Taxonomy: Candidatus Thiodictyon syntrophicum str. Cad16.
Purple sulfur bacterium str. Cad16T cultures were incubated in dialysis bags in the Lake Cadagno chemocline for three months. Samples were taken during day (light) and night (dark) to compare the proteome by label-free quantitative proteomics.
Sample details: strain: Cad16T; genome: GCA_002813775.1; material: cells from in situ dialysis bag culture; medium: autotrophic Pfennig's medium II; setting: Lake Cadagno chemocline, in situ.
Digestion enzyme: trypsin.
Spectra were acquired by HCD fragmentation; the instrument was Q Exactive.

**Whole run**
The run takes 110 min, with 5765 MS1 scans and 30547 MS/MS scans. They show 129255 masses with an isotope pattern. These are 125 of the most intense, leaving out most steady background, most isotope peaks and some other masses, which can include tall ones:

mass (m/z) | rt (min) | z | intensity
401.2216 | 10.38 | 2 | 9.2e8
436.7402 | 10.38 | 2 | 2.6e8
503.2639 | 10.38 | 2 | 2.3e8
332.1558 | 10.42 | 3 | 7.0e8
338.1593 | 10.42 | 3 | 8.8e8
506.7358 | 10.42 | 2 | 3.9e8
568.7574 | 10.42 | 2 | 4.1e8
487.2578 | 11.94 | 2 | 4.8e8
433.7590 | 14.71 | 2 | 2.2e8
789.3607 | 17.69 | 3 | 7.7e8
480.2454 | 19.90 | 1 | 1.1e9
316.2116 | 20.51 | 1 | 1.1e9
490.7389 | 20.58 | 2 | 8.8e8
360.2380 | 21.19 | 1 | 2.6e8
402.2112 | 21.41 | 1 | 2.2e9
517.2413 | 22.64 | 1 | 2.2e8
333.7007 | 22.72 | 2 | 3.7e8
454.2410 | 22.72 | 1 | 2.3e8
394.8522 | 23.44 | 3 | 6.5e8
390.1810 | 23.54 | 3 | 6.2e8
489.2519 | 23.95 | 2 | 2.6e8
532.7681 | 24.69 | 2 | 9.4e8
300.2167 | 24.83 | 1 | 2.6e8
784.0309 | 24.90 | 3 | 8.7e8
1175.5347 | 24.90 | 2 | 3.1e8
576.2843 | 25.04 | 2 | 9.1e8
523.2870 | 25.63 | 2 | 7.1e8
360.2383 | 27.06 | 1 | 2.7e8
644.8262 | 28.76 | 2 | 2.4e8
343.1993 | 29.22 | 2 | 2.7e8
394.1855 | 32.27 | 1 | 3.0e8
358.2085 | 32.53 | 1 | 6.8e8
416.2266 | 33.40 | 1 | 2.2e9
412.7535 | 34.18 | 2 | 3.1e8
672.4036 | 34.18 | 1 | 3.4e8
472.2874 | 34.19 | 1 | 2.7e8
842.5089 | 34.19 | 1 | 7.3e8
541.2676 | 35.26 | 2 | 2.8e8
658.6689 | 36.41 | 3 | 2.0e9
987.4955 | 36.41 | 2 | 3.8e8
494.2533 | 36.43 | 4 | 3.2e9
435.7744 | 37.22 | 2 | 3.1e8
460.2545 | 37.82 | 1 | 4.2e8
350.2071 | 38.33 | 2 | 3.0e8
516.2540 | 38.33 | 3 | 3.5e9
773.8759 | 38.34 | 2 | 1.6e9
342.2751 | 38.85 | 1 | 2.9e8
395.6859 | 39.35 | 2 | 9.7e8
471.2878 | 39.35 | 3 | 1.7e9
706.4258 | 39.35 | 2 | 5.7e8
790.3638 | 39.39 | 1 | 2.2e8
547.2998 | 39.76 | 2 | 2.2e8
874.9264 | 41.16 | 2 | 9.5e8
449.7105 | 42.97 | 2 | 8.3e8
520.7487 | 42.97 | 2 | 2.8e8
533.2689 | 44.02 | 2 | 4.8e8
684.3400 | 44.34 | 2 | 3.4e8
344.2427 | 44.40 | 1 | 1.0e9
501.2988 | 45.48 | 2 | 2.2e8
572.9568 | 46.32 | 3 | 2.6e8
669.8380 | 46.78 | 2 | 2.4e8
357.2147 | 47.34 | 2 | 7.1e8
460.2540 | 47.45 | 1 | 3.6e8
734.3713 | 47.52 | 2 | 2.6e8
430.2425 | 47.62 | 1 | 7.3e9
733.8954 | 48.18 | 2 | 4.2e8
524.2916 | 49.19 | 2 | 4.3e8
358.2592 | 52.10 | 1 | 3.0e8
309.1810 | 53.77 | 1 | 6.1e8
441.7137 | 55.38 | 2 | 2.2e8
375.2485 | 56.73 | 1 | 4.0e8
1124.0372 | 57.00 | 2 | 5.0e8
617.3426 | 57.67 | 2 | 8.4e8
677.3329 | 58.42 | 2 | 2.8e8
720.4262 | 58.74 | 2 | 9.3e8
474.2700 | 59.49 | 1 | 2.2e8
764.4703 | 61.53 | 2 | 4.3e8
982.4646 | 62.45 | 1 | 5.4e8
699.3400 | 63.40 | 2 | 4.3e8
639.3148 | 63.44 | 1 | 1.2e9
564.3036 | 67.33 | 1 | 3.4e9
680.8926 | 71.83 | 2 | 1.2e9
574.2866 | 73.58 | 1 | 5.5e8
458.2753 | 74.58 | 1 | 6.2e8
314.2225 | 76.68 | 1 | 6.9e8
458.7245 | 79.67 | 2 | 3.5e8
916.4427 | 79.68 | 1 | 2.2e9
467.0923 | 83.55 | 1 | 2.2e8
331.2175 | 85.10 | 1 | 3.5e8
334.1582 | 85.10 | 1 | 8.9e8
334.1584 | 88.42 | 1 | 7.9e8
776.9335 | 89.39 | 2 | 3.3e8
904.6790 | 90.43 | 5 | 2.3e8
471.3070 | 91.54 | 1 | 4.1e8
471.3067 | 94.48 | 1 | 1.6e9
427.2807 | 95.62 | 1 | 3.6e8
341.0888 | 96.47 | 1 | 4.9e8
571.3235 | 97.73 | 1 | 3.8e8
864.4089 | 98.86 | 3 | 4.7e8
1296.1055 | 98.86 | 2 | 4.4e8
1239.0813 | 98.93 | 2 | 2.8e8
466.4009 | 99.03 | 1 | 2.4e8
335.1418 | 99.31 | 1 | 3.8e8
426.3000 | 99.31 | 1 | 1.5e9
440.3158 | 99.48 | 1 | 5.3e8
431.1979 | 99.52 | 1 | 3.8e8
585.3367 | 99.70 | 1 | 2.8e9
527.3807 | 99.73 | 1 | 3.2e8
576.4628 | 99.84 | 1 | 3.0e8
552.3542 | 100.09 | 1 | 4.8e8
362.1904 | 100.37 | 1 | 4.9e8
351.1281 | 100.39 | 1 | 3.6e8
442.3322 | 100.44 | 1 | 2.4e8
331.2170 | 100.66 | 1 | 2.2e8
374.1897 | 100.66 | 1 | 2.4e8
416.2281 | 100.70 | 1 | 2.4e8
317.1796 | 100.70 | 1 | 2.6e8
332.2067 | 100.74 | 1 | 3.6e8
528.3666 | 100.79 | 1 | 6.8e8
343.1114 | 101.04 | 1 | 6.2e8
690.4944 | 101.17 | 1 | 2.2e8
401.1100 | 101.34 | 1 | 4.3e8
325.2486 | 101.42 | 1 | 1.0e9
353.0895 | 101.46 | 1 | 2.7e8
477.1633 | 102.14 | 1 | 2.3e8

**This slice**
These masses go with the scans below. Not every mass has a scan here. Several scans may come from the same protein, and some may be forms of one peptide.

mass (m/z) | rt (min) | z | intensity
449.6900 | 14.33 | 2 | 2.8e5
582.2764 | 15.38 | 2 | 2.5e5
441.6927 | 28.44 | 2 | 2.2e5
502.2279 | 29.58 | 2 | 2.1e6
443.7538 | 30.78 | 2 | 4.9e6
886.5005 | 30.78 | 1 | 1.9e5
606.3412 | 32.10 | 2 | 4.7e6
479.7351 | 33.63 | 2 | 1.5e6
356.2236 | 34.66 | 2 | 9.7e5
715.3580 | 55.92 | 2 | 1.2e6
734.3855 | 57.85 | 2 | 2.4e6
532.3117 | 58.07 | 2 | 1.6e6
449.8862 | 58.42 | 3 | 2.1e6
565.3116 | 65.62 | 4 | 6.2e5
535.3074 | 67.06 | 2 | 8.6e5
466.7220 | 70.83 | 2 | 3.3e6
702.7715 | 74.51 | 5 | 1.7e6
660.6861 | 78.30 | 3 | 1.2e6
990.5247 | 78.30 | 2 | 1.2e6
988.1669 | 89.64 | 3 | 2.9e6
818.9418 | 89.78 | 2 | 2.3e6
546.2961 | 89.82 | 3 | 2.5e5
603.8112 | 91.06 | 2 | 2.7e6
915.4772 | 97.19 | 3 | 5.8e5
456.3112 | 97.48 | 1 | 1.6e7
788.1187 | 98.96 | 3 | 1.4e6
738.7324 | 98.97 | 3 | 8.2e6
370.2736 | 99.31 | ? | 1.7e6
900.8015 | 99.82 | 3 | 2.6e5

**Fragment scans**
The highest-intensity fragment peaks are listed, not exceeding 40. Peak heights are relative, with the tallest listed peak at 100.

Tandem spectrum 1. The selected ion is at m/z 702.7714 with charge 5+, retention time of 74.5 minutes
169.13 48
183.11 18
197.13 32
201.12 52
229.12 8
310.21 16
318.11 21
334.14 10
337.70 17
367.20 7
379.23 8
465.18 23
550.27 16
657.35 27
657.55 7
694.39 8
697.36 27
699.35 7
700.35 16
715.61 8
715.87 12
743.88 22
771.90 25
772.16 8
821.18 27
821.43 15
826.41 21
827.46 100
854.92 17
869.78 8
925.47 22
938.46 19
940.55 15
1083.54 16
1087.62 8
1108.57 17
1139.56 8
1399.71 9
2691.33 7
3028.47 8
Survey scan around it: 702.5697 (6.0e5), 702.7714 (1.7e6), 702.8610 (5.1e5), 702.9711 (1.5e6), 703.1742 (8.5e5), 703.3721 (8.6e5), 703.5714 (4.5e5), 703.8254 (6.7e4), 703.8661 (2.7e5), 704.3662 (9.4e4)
Ions assigned:
ion	m/z
y6	694.39
y8 +ED	938.46
y10 +GL	1108.57
y13 +PGH	1399.71
y13++	700.35
y16++ +HTA	854.92
y26+++	869.78
b2 +EV	229.12
a2	201.12
internal-PVI	310.21
Putative IDs: {"EVPVILGGHVTLEAGTGAVHTAPGHGLEDYIVGSR as its M+1 isotope": 0.60}
Source protein: Isoleucine--tRNA ligase (ileS, A0A2K8UC62, Candidatus Thiodictyon), if the peptide is right

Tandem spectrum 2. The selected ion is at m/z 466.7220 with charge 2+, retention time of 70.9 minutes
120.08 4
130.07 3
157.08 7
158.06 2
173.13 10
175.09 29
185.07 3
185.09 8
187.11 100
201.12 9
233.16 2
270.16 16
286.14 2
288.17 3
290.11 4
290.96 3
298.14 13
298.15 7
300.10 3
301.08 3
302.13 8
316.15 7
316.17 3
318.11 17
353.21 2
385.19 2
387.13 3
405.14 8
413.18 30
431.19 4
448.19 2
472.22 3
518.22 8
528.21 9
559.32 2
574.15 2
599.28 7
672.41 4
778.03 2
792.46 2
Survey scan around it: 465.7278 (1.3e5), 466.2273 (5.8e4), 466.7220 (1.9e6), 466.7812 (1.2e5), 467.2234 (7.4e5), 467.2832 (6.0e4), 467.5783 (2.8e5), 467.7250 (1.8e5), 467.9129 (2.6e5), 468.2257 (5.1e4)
Ions assigned: no assignments
Putative IDs: unassigned

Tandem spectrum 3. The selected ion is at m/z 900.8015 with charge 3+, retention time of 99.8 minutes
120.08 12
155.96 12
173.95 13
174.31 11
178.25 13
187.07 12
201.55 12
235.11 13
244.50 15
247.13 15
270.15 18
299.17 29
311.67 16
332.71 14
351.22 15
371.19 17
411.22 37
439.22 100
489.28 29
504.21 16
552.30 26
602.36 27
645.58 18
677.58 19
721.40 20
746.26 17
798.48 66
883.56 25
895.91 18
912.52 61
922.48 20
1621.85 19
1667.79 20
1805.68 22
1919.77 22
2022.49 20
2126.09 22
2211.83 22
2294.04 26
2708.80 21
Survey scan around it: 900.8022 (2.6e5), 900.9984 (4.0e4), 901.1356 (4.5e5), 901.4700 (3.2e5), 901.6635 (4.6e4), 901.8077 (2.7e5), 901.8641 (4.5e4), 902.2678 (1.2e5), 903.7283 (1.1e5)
Ions assigned:
ion	m/z
y5	489.28
y6 +L	602.36
y7++ +V	351.22
y8 +P	798.48
y9 +N	912.52
b4	439.22
b5 +L	552.30
b9	922.48
a4	411.22
internal-IDAA	371.19
imm(F)	120.08
Putative IDs: {"(pyro)-QDLVLIDAAIADGSFFENPVLTAAAR": 0.90}
Source protein: 2,3-bisphosphoglycerate-independent phosphoglycerate mutase (gpmI, A0A2K8UH11, Candidatus Thiodictyon)

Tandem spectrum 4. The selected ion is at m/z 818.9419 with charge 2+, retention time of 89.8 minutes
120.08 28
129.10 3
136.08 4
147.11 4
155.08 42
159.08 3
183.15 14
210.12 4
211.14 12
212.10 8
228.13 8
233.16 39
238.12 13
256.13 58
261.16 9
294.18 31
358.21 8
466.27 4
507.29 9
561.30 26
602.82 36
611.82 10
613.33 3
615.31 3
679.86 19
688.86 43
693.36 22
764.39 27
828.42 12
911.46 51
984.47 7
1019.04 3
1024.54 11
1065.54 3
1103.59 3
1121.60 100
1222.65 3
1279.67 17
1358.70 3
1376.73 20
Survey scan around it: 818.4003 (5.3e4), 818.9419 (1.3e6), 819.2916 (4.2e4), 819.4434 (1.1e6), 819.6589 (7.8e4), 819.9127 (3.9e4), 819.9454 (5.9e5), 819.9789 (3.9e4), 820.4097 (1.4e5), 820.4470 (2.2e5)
Ions assigned:
ion	m/z
y1 +K	147.11
y2 +F	294.18
y4 +NV	507.29
y6 +GE	693.36
y7 +A	764.39
y8 +F	911.46
y9 +L	1024.54
y10 +P	1121.60
y10++	561.30
y11 +T	1222.65
y11++	611.82
y12 +G	1279.67
y13 +P	1376.73
y13++	688.86
b2 +FL	261.16
b3 +P	358.21
b6 +GTP	613.33
y1-H2O	129.10
y10-H2O	1103.59
y11-H2O++	602.82
y13-H2O	1358.70
y13-H2O++	679.86
a2	233.16
internal-PG	155.08
internal-GT	159.08
internal-LP-CO	183.15
internal-LP	211.14
internal-PGT-H2O	238.12
internal-PGT	256.13
internal-PGTPL	466.27
internal-PLFAGE	615.31
imm(F)	120.08
Putative IDs: {"FLPGTPLFAGENVFK": 0.99}
Source protein: Isoleucine--tRNA ligase (ileS, A0A2K8UC62, Candidatus Thiodictyon)

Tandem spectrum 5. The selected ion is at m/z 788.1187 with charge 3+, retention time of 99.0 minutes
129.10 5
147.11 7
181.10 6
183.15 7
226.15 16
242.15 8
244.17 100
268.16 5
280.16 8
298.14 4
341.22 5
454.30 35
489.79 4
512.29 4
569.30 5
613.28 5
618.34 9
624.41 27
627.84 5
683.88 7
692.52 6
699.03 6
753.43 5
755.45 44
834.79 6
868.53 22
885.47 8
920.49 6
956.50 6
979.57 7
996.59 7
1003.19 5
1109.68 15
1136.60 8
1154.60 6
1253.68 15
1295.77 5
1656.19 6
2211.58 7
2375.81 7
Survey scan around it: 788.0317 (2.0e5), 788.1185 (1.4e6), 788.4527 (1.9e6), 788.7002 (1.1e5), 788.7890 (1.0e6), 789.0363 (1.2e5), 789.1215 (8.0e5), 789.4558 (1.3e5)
Ions assigned:
ion	m/z
y1 +K	147.11
y2 +P	244.17
y4 +PI	454.30
y6 +GL	624.41
y7 +M	755.45
y8 +L	868.53
y9 +Q	996.59
y10 +L	1109.68
b10	885.47
b11 +A	956.50
b13 +PT	1154.60
b14 +V	1253.68
y1-H2O	129.10
y2-H2O	226.15
y9-NH3	979.57
b13-H2O	1136.60
internal-LQ	242.15
internal-GLP	268.16
internal-VLQ	341.22
Putative IDs: {"LSTGGGLDAIAPTVLQLMGLPIPK": 0.90}
Source protein: 2,3-bisphosphoglycerate-independent phosphoglycerate mutase (gpmI, A0A2K8UH11, Candidatus Thiodictyon)

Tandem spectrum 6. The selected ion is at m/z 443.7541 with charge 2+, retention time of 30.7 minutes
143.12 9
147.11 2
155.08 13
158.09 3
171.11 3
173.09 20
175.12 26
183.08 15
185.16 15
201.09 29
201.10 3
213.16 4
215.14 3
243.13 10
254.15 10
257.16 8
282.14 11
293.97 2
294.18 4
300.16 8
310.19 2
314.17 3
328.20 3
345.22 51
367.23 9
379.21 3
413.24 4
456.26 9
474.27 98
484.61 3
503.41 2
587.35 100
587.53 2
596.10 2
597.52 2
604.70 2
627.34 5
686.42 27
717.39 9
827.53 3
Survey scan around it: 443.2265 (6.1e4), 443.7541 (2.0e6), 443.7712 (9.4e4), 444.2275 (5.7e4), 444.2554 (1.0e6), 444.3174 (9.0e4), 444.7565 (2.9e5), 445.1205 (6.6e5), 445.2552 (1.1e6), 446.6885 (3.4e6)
Ions assigned:
ion	m/z
y1 +R	175.12
y3 +AV	345.22
y4 +E	474.27
y5 +I	587.35
y5++	294.18
y6 +V	686.42
b2 +EA	201.09
b3 +V	300.16
b4 +I	413.24
y1-NH3	158.09
y2-NH3	257.16
y3-NH3	328.20
y4-H2O	456.26
b2-H2O	183.08
b3-H2O	282.14
a2	173.09
internal-AV-CO	143.12
internal-AV	171.11
internal-VI-CO	185.16
internal-VI	213.16
internal-IE-CO	215.14
internal-IE	243.13
internal-IEA	314.17
Putative IDs: {"EAVIEAVR": 0.99}
Source protein: 2,3-bisphosphoglycerate-independent phosphoglycerate mutase (gpmI, A0A2K8UH11, Candidatus Thiodictyon)

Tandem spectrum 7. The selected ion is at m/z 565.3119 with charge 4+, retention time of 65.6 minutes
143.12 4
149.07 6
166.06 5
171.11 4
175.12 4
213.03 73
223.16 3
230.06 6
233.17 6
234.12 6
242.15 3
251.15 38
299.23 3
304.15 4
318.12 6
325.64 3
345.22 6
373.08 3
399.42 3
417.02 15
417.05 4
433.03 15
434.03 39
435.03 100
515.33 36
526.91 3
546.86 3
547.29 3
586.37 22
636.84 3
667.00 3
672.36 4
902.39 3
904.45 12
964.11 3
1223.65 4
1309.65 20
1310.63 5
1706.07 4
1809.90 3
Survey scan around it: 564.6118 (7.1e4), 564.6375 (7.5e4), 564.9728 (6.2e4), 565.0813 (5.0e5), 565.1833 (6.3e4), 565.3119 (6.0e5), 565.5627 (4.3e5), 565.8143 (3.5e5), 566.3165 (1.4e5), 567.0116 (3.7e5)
Ions assigned:
ion	m/z
y1 +R	175.12
y3 +AV	345.22
y5 +GL	515.33
y6 +A	586.37
b2 +LH	251.15
b12++	636.84
b13++ +A	672.36
a2	223.16
internal-LAG	242.15
Putative IDs: {"LHPAAERPDTALATDLAGLAVR": 0.90}
Source protein: Isoleucine--tRNA ligase (ileS, A0A2K8UC62, Candidatus Thiodictyon)

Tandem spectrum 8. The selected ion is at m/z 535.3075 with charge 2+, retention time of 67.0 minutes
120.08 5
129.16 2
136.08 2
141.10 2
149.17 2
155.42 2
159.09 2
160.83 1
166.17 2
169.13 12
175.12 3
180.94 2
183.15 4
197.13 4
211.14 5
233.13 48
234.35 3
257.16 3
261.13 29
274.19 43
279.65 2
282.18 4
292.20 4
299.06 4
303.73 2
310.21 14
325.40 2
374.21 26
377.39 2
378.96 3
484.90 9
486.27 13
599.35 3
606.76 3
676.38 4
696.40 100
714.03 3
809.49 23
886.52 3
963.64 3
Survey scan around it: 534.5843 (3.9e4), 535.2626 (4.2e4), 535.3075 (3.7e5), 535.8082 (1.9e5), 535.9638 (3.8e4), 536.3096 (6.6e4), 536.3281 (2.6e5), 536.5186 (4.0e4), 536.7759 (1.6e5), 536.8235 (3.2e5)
Ions assigned:
ion	m/z
y1 +R	175.12
y2 +V	274.19
y4 +PD	486.27
y5 +L	599.35
y6 +P	696.40
y7 +L	809.49
b2 +M(ox)I	261.13
b3 +L	374.21
y2-NH3	257.16
b2-CH4SO	197.13
b3-CH4SO	310.21
a2	233.13
internal-LP-CO	183.15
internal-LP	211.14
Putative IDs: {"M(ox)ILPLPDVR": 0.99}
Source protein: SAM-dependent methyltransferase (THSYN_28785, A0A2K8UG15, Candidatus Thiodictyon)

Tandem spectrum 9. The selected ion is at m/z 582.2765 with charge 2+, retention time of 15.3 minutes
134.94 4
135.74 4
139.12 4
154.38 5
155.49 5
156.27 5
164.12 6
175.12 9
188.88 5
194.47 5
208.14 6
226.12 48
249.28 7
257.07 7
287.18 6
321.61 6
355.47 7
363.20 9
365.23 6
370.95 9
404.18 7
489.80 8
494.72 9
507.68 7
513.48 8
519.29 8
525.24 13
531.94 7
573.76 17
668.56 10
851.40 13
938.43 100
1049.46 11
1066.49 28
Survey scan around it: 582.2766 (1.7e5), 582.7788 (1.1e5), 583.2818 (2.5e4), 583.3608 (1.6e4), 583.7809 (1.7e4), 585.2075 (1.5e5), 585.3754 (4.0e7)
Ions assigned:
ion	m/z
y1 +R	175.12
y3 +TS	363.20
y7	851.40
y8 +S	938.43
y9 +Q	1066.49
b2 +PQ	226.12
y9-NH3	1049.46
precursor-NH3++	573.76
Putative IDs: {"PQSSQSWTSR": 0.99}
Source protein: SAM-dependent methyltransferase (THSYN_28785, A0A2K8UG15, Candidatus Thiodictyon)

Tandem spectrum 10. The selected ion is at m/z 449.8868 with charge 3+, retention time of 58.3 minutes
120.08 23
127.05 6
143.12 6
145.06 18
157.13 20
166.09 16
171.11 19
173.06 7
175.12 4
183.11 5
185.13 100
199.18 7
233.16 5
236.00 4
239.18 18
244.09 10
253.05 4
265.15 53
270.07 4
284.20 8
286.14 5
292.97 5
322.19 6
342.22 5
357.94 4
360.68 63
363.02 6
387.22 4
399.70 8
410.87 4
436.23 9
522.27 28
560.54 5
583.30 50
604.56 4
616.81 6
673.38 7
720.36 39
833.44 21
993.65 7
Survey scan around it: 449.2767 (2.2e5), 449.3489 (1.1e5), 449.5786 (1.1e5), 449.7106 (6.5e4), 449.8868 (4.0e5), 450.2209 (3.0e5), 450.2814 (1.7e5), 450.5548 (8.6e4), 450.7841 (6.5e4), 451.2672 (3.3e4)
Ions assigned:
ion	m/z
y1 +R	175.12
y2 +F	322.19
y3 +N	436.23
y4 +F	583.30
y5 +H	720.36
y5++	360.68
y6 +I	833.44
y10++	616.81
b2 +DG	173.06
y8-NH3++	522.27
b3-H2O	270.07
a2	145.06
internal-DQ	244.09
imm(F)	120.08
Putative IDs: {"DGDQVIHFNFR": 0.99}
Source protein: 2,3-bisphosphoglycerate-independent phosphoglycerate mutase (gpmI, A0A2K8UH11, Candidatus Thiodictyon)

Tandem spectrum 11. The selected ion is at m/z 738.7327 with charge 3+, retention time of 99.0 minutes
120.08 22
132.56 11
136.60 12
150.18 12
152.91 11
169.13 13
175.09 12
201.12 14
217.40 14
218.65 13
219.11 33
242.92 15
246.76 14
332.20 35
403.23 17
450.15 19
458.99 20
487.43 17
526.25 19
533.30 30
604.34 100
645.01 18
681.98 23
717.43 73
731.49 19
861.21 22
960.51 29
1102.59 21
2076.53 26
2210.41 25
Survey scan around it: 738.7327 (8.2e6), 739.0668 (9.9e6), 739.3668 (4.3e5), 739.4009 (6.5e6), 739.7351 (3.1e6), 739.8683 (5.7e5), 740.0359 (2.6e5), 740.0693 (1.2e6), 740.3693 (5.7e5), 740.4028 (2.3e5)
Ions assigned:
ion	m/z
y5	533.30
y6 +A	604.34
y7 +I	717.43
y10 +DGA	960.51
y12 +AA	1102.59
b2 +AF	219.11
b3 +L	332.20
b4 +A	403.23
internal-TV	201.12
internal-PVEEA	526.25
imm(F)	120.08
Putative IDs: {"AFLAPVEEALAAADGAIATVTGR": 0.90}
Source protein: 2,3-bisphosphoglycerate-independent phosphoglycerate mutase (gpmI, A0A2K8UH11, Candidatus Thiodictyon)

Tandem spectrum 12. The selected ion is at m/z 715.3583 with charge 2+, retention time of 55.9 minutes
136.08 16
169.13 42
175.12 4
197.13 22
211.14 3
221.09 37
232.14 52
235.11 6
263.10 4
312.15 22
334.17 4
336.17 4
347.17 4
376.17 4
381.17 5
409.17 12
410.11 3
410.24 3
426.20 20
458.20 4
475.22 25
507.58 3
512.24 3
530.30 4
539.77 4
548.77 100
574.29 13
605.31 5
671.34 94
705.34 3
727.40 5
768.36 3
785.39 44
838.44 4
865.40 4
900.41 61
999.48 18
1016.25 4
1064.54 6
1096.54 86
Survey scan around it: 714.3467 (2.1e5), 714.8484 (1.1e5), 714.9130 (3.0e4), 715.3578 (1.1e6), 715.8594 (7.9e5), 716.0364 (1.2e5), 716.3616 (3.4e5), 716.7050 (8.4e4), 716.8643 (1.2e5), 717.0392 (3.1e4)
Ions assigned:
ion	m/z
y1 +R	175.12
y2 +G	232.14
y3 +D	347.17
y5 +GA	475.22
y6 +V	574.29
y7 +P	671.34
y7++	336.17
y8 +N	785.39
y9 +D	900.41
y10 +V	999.48
y11 +P	1096.54
y11++	548.77
y12++ +L	605.31
b2 +YG	221.09
b3 +L	334.17
b5 +PV	530.30
y5-NH3	458.20
y8-NH3	768.36
y11-H2O++	539.77
internal-PV-CO	169.13
internal-PV	197.13
internal-LP	211.14
internal-PVD	312.15
internal-PVDN	426.20
imm(Y)	136.08
Putative IDs: {"YGLPVDNPVGADGR": 0.99}
Source protein: Isoleucine--tRNA ligase (ileS, A0A2K8UC62, Candidatus Thiodictyon)

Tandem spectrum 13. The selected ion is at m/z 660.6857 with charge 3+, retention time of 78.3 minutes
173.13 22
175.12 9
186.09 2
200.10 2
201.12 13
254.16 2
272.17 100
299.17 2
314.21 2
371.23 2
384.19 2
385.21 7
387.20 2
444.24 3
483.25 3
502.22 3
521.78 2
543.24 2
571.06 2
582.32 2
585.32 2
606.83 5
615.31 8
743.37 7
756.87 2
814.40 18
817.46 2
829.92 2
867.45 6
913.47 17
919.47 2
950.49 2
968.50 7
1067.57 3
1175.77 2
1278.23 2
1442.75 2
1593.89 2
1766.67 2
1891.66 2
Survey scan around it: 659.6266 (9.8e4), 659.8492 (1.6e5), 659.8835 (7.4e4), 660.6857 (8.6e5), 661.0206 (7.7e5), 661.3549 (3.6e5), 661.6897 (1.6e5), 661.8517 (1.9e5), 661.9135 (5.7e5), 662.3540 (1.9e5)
Ions assigned:
ion	m/z
y1 +R	175.12
y2 +P	272.17
y3 +D	387.20
y4 +D	502.22
y5 +I	615.31
y6 +Q	743.37
y7 +A	814.40
y8 +V	913.47
b2 +TV	201.12
b3 +I	314.21
b4 +G	371.23
b6 +VD	585.32
b10	968.50
b11 +V	1067.57
y2-H2O	254.16
b10-H2O	950.49
a2	173.13
internal-AQ	200.10
internal-VAQ	299.17
internal-PATN	384.19
internal-IGVD	385.21
internal-PATNV	483.25
internal-PATNVV	582.32
Putative IDs: {"TVIGVDPATNVVAQIDDPR": 0.99}
Source protein: SAM-dependent methyltransferase (THSYN_28785, A0A2K8UG15, Candidatus Thiodictyon)

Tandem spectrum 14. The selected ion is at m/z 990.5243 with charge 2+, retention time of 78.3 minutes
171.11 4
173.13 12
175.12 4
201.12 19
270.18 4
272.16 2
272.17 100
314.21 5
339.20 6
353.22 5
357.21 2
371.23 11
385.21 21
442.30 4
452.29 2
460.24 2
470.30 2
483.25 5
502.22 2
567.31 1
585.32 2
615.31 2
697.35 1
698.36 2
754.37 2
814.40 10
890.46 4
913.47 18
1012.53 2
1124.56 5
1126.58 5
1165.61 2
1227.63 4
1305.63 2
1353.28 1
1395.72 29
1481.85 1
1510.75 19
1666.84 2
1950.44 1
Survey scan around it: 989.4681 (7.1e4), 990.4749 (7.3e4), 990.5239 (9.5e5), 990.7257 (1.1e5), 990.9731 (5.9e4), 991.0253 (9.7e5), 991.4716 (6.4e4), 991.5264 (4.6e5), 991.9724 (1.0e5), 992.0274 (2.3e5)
The same neutral mass as scan 13, at another charge and at about the same time. Shared peaks include that scan's b4, b6, y1, y2, y4, y5, y7 and y8.
Ions assigned:
ion	m/z
y1 +R	175.12
y2 +P	272.17
y4 +DD	502.22
y5 +I	615.31
y7 +AQ	814.40
y8 +V	913.47
y9 +V	1012.53
y10 +N	1126.58
y11 +T	1227.63
y13 +PA	1395.72
y13++	698.36
y14 +D	1510.75
y16 +GV	1666.84
y17++ +I	890.46
b2 +TV	201.12
b3 +I	314.21
b4 +G	371.23
b5 +V	470.30
b6 +D	585.32
b4-H2O	353.22
b5-H2O	452.29
b6-H2O	567.31
a2	173.13
a5	442.30
internal-IG	171.11
internal-VIG	270.18
internal-IGVD	385.21
internal-PATNV	483.25
Putative IDs: {"TVIGVDPATNVVAQIDDPR": 0.99}
Source protein: SAM-dependent methyltransferase (THSYN_28785, A0A2K8UG15, Candidatus Thiodictyon)

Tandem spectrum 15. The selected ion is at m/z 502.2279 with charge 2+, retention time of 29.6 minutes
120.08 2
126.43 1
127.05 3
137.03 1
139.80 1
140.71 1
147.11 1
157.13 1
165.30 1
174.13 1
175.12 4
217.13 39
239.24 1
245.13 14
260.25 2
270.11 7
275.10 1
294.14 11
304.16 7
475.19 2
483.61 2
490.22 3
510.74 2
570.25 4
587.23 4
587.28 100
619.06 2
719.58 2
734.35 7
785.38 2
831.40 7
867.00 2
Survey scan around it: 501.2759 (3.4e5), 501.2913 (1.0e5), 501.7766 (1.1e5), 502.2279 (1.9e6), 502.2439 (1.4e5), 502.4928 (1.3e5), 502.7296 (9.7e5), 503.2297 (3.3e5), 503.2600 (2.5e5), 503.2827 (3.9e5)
Ions assigned:
ion	m/z
y1 +R	175.12
y2 +E	304.16
y4 +GE	490.22
y5 +P	587.28
y5++	294.14
y6 +F	734.35
y7 +P	831.40
b3 +GDP	270.11
y5-NH3	570.25
internal-PF-CO	217.13
internal-PF	245.13
imm(F)	120.08
Putative IDs: {"GDPFPGEER": 0.99}
Source protein: 2,3-bisphosphoglycerate-independent phosphoglycerate mutase (gpmI, A0A2K8UH11, Candidatus Thiodictyon)

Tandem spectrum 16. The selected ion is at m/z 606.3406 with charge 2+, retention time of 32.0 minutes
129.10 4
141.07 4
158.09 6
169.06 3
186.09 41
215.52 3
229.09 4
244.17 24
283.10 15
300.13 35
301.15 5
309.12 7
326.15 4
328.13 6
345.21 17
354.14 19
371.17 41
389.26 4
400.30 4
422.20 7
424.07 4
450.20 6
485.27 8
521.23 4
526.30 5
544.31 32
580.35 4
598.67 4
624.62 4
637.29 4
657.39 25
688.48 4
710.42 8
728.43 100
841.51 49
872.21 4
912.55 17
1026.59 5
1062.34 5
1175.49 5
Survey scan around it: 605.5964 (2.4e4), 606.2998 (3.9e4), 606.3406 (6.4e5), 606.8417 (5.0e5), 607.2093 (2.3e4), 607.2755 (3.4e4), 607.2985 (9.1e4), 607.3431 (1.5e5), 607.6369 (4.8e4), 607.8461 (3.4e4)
Ions assigned:
ion	m/z
y2 +PK	244.17
y3 +T	345.21
y5 +AQ	544.31
y6 +I	657.39
y7 +A	728.43
y8 +I	841.51
y9 +A	912.55
y10 +N	1026.59
b2 +AN	186.09
b3 +N	300.13
b4 +A	371.17
y1-H2O	129.10
y5-H2O	526.30
y7-H2O	710.42
b2-NH3	169.06
b3-NH3	283.10
b4-NH3	354.14
a2	158.09
internal-NN	229.09
internal-AQT	301.15
Putative IDs: {"ANNAIAIAQTPK": 0.99}
Source protein: 2,3-bisphosphoglycerate-independent phosphoglycerate mutase (gpmI, A0A2K8UH11, Candidatus Thiodictyon)

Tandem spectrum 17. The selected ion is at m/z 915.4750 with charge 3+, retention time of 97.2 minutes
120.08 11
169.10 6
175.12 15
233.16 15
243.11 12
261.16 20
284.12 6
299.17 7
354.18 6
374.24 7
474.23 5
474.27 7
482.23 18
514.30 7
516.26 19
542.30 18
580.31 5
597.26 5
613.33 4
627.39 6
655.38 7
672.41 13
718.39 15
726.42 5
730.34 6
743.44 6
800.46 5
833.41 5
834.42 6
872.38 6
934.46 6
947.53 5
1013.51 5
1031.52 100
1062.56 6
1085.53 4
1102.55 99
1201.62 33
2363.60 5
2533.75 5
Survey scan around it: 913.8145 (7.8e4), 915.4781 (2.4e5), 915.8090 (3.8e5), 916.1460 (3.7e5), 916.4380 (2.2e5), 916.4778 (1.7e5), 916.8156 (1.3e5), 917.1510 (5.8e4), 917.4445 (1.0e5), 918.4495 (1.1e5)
Ions assigned:
ion	m/z
y1 +R	175.12
y4 +ALD	474.27
y6 +ML	718.39
y7 +D	833.41
y8 +T	934.46
y9 +P	1031.52
y9++	516.26
y10 +A	1102.55
y11 +V	1201.62
b2 +FL	261.16
b3 +L	374.24
b6 +ANL	672.41
b7 +A	743.44
b8 +G	800.46
b9 +F	947.53
b10 +D	1062.56
y9-H2O	1013.51
y10-NH3	1085.53
b5-NH3	542.30
b6-NH3	655.38
b7-NH3	726.42
a2	233.16
internal-PA	169.10
internal-NQ	243.11
internal-DPA	284.12
internal-LAN	299.17
internal-PAAN	354.18
internal-PAANQ	482.23
imm(F)	120.08
Putative IDs: {"FLLANLAGFDPAANQVAPTDMLALDR": 0.99}
Source protein: Isoleucine--tRNA ligase (ileS, A0A2K8UC62, Candidatus Thiodictyon)

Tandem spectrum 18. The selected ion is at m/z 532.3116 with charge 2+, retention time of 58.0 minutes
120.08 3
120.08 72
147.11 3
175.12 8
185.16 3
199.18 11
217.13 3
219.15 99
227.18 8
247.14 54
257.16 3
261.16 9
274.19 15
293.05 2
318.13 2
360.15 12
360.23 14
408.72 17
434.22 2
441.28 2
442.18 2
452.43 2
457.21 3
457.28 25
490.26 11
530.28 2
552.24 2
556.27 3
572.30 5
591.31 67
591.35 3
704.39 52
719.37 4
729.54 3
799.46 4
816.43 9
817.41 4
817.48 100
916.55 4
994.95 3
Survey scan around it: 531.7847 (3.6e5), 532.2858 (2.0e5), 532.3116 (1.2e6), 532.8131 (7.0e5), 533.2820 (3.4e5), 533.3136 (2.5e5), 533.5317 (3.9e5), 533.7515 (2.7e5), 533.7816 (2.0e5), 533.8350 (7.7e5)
Ions assigned:
ion	m/z
y1 +R	175.12
y2 +V	274.19
y4 +SE	490.26
y5 +T	591.31
y6 +I	704.39
y7 +L	817.48
y8 +V	916.55
b2 +FV	247.14
b3 +L	360.23
y2-NH3	257.16
y7-H2O	799.46
a2	219.15
internal-LI-CO	199.18
internal-LI	227.18
internal-TSE	318.13
imm(F)	120.08
Putative IDs: {"FVLITSEVR": 0.99}
Source protein: Isoleucine--tRNA ligase (ileS, A0A2K8UC62, Candidatus Thiodictyon)

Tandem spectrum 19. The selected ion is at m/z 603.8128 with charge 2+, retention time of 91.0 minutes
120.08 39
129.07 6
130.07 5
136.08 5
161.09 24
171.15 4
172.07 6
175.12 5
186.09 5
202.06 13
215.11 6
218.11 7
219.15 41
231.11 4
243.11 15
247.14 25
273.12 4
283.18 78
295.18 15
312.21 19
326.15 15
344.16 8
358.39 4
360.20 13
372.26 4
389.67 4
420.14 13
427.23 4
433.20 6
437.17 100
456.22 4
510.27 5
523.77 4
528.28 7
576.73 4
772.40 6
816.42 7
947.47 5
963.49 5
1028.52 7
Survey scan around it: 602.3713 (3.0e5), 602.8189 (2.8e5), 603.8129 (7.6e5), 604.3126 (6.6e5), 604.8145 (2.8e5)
Ions assigned: no assignments
Putative IDs: no peptide assigned

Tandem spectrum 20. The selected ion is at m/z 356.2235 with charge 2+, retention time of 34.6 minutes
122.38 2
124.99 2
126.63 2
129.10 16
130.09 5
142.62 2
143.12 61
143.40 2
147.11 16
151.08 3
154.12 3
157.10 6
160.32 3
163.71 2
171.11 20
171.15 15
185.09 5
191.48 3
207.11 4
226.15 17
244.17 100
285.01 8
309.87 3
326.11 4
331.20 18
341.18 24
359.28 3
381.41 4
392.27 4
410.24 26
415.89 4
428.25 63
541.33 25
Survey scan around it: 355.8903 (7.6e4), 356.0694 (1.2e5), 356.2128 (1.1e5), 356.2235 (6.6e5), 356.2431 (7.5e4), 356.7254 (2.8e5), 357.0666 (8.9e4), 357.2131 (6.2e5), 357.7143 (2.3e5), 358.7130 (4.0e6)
Ions assigned:
ion	m/z
y1 +K	147.11
y2 +P	244.17
y3 +S	331.20
y4 +P	428.25
y5 +I	541.33
b2 +GL	171.11
y1-H2O	129.10
y1-NH3	130.09
y2-H2O	226.15
y4-H2O	410.24
a2	143.12
internal-PS-CO	157.10
internal-PS	185.09
Putative IDs: {"GLIPSPK": 0.99}
Source protein: 2,3-bisphosphoglycerate-independent phosphoglycerate mutase (gpmI, A0A2K8UH11, Candidatus Thiodictyon)

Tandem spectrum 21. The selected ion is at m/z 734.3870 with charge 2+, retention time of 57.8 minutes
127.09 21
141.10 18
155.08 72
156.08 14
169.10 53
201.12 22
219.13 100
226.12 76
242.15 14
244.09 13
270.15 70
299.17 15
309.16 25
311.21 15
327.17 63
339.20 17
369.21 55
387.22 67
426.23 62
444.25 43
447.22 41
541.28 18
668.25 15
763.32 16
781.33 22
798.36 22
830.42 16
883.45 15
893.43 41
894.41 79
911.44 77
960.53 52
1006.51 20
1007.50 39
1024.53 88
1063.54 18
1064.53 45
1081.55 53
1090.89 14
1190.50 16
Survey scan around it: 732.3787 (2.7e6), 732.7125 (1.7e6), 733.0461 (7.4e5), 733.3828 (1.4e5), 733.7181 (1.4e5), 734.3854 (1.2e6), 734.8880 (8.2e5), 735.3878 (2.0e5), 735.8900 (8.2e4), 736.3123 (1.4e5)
Ions assigned:
ion	m/z
y2 +TV	219.13
y4 +PA	387.22
y5 +G	444.25
b7	798.36
b8 +L	911.44
b9 +L	1024.53
b10 +G	1081.55
b10++	541.28
y2-H2O	201.12
y4-H2O	369.21
y5-H2O	426.23
b6-NH3	668.25
b7-NH3	781.33
b8-H2O	893.43
b8-NH3	894.41
b8-H2O++	447.22
b9-CH4SO	960.53
b9-H2O	1006.51
b9-NH3	1007.50
b10-H2O	1063.54
b10-NH3	1064.53
a8	883.45
internal-GP-CO	127.09
internal-PA-CO	141.10
internal-GP	155.08
internal-PA	169.10
internal-GPA	226.12
internal-PAT	270.15
internal-GPAT	327.17
internal-LGPA	339.20
Putative IDs: {"QM(ox)QGHSLLLGPATV": 0.90}
Source protein: 2,3-bisphosphoglycerate-independent phosphoglycerate mutase (gpmI, A0A2K8UH11, Candidatus Thiodictyon)

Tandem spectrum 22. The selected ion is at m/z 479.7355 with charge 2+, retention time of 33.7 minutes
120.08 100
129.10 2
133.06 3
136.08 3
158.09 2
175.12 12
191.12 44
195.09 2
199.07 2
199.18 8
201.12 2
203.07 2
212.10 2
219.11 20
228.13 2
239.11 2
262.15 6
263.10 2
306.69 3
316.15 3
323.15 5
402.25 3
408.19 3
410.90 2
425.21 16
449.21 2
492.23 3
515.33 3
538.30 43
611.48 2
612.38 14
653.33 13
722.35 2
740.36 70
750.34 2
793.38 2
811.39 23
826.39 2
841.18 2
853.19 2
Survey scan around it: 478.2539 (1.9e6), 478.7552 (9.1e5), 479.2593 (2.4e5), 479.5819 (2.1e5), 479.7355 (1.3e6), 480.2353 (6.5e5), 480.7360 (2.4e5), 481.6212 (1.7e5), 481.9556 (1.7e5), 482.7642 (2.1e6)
Ions assigned:
ion	m/z
y1 +R	175.12
y2 +S	262.15
y3 +Y	425.21
y4 +I	538.30
y5 +D	653.33
y6 +S	740.36
y7 +A	811.39
b2 +FA	219.11
y1-NH3	158.09
y3-NH3	408.19
y6-H2O	722.35
y7-H2O	793.38
a2	191.12
internal-SD	203.07
internal-SDI	316.15
imm(F)	120.08
imm(Y)	136.08
Putative IDs: {"FASDIYSR": 0.99}
Source protein: SAM-dependent methyltransferase (THSYN_28785, A0A2K8UG15, Candidatus Thiodictyon)

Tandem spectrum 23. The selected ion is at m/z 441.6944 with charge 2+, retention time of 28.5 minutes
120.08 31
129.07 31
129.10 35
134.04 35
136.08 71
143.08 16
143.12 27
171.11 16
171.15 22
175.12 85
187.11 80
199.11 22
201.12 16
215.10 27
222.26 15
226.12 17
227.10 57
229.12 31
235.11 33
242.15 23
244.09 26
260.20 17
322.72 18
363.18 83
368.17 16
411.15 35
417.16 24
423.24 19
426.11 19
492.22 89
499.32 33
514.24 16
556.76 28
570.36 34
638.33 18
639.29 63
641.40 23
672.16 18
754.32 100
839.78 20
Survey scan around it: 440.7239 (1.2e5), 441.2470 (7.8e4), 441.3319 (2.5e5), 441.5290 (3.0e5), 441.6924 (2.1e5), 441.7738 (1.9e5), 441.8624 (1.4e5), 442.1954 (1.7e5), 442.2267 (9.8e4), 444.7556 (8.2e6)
Ions assigned:
ion	m/z
y1 +R	175.12
y3 +GM	363.18
y4 +E	492.22
y5 +F	639.29
y6 +D	754.32
b2 +GA	129.07
b3 +D	244.09
imm(F)	120.08
Putative IDs: {"GADFEGMR": 0.99}
Source protein: Isoleucine--tRNA ligase (ileS, A0A2K8UC62, Candidatus Thiodictyon)

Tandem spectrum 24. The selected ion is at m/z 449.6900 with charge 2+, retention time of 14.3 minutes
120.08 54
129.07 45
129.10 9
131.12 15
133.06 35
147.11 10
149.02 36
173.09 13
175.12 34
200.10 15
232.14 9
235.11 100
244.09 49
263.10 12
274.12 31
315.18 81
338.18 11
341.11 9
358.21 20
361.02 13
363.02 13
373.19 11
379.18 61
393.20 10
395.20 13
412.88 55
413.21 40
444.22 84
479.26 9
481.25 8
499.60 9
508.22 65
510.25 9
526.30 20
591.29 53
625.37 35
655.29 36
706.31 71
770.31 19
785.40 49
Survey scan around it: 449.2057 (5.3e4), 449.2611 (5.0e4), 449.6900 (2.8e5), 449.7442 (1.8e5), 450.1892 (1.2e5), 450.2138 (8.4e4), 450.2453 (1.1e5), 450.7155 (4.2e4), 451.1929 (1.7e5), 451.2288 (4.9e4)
Relative to scan 23, the neutral mass is about 15.99 Da heavier. Shared peaks include scan 23's b2, b3 and y1. Moved by the same mass: that scan's y3 to 379.18, y4 to 508.22, y5 to 655.29, y6 to 770.31.
Ions assigned:
ion	m/z
y1 +R	175.12
y3 +GM(ox)	379.18
y4 +E	508.22
y5 +F	655.29
y6 +D	770.31
b2 +GA	129.07
b3 +D	244.09
y3-CH4SO	315.18
y4-CH4SO	444.22
y5-CH4SO	591.29
y6-CH4SO	706.31
imm(F)	120.08
Putative IDs: {"GADFEGM(ox)R": 0.99}
Source protein: Isoleucine--tRNA ligase (ileS, A0A2K8UC62, Candidatus Thiodictyon)

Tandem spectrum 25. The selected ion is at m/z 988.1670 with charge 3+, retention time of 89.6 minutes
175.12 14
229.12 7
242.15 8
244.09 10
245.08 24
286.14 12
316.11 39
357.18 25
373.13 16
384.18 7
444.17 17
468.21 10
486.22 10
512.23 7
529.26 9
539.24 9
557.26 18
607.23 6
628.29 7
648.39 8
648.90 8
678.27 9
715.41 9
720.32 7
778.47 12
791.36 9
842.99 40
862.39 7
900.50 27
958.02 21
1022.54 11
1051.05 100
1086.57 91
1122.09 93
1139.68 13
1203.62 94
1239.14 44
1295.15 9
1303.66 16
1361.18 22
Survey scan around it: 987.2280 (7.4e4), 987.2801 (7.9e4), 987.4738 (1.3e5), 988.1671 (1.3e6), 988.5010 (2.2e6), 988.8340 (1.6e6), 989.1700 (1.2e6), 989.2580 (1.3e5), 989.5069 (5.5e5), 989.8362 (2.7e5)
Ions assigned:
ion	m/z
y1 +R	175.12
y7	715.41
y11	1139.68
y12++ +R	648.39
y14++ +FI	778.47
y15++ +E	842.99
y16++ +D	900.50
y17++ +D	958.02
y18++ +E	1022.54
y19++ +G	1051.05
y20++ +A	1086.57
y21++ +A	1122.09
y22++ +Y	1203.62
y23++ +A	1239.14
y24++ +E	1303.66
y25++ +D	1361.18
b3 +AGI	242.15
b4 +D	357.18
b5 +E	486.22
b6 +A	557.26
b7 +Y	720.32
b8 +A	791.36
b9 +A	862.39
y24-NH3++	1295.15
b5-H2O	468.21
b6-H2O	539.24
a6	529.26
internal-ID	229.12
internal-GGE	244.09
internal-DE	245.08
internal-GID	286.14
internal-DEA	316.11
internal-AGED	373.13
y12++ iso1	648.90
Putative IDs: {"AGIDEAYAAGEDDEFIRPTIIAGGELIR": 0.99}
Source protein: 2,3-bisphosphoglycerate-independent phosphoglycerate mutase (gpmI, A0A2K8UH11, Candidatus Thiodictyon)

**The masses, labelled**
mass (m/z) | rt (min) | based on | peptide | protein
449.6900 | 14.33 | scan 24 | GADFEGM(ox)R | ileS
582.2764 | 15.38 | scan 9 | PQSSQSWTSR | SAM-dependent methyltransferase (A0A2K8UG15)
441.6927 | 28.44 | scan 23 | GADFEGMR | ileS
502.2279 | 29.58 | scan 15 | GDPFPGEER | gpmI
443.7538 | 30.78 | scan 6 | EAVIEAVR | gpmI
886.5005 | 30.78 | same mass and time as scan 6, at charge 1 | EAVIEAVR | gpmI
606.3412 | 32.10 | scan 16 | ANNAIAIAQTPK | gpmI
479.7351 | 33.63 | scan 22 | FASDIYSR | SAM-dependent methyltransferase (A0A2K8UG15)
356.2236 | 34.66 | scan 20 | GLIPSPK | gpmI
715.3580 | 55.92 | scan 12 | YGLPVDNPVGADGR | ileS
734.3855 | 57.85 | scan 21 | QM(ox)QGHSLLLGPATV | gpmI
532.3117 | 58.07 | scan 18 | FVLITSEVR | ileS
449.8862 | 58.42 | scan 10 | DGDQVIHFNFR | gpmI
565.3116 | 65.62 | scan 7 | LHPAAERPDTALATDLAGLAVR | ileS
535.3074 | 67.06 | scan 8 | M(ox)ILPLPDVR | SAM-dependent methyltransferase (A0A2K8UG15)
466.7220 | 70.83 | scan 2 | no label | -
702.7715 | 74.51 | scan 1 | EVPVILGGHVTLEAGTGAVHTAPGHGLEDYIVGSR as its M+1 isotope (uncertain) | ileS, if the peptide is right
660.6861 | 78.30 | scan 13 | TVIGVDPATNVVAQIDDPR | SAM-dependent methyltransferase (A0A2K8UG15)
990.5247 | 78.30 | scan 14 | TVIGVDPATNVVAQIDDPR | SAM-dependent methyltransferase (A0A2K8UG15)
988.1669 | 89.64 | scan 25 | AGIDEAYAAGEDDEFIRPTIIAGGELIR | gpmI
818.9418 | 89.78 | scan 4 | FLPGTPLFAGENVFK | ileS
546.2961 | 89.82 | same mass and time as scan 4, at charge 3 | FLPGTPLFAGENVFK | ileS
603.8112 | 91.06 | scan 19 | no label | -
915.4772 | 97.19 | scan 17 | FLLANLAGFDPAANQVAPTDMLALDR | ileS
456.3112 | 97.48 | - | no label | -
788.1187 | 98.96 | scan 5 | LSTGGGLDAIAPTVLQLMGLPIPK | gpmI
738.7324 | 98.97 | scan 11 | AFLAPVEEALAAADGAIATVTGR | gpmI
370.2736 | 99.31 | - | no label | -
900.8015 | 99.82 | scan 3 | (pyro)-QDLVLIDAAIADGSFFENPVLTAAAR | gpmI

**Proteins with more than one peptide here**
- Scans 3, 5, 6, 10, 11, 15, 16, 20, 21 and 25: 10 peptides of 2,3-bisphosphoglycerate-independent phosphoglycerate mutase (gpmI, A0A2K8UH11, Candidatus Thiodictyon). These scans cover residues 24-35, 80-105, 164-186, 219-257, 343-358, 406-413 and 474-511 of its 511 residues.
- Scans 4, 7, 12, 17, 18, 23 and 24: 6 peptides of Isoleucine--tRNA ligase (ileS, A0A2K8UC62, Candidatus Thiodictyon). These scans cover residues 305-312, 356-384, 667-692 and 867-897 of its 943 residues. Scan 1 may belong here too.
- Scans 8, 9, 13, 14 and 22: 4 peptides of SAM-dependent methyltransferase (THSYN_28785, A0A2K8UG15, Candidatus Thiodictyon). These scans cover residues 2-11, 131-149, 300-307 and 409-417 of its 429 residues.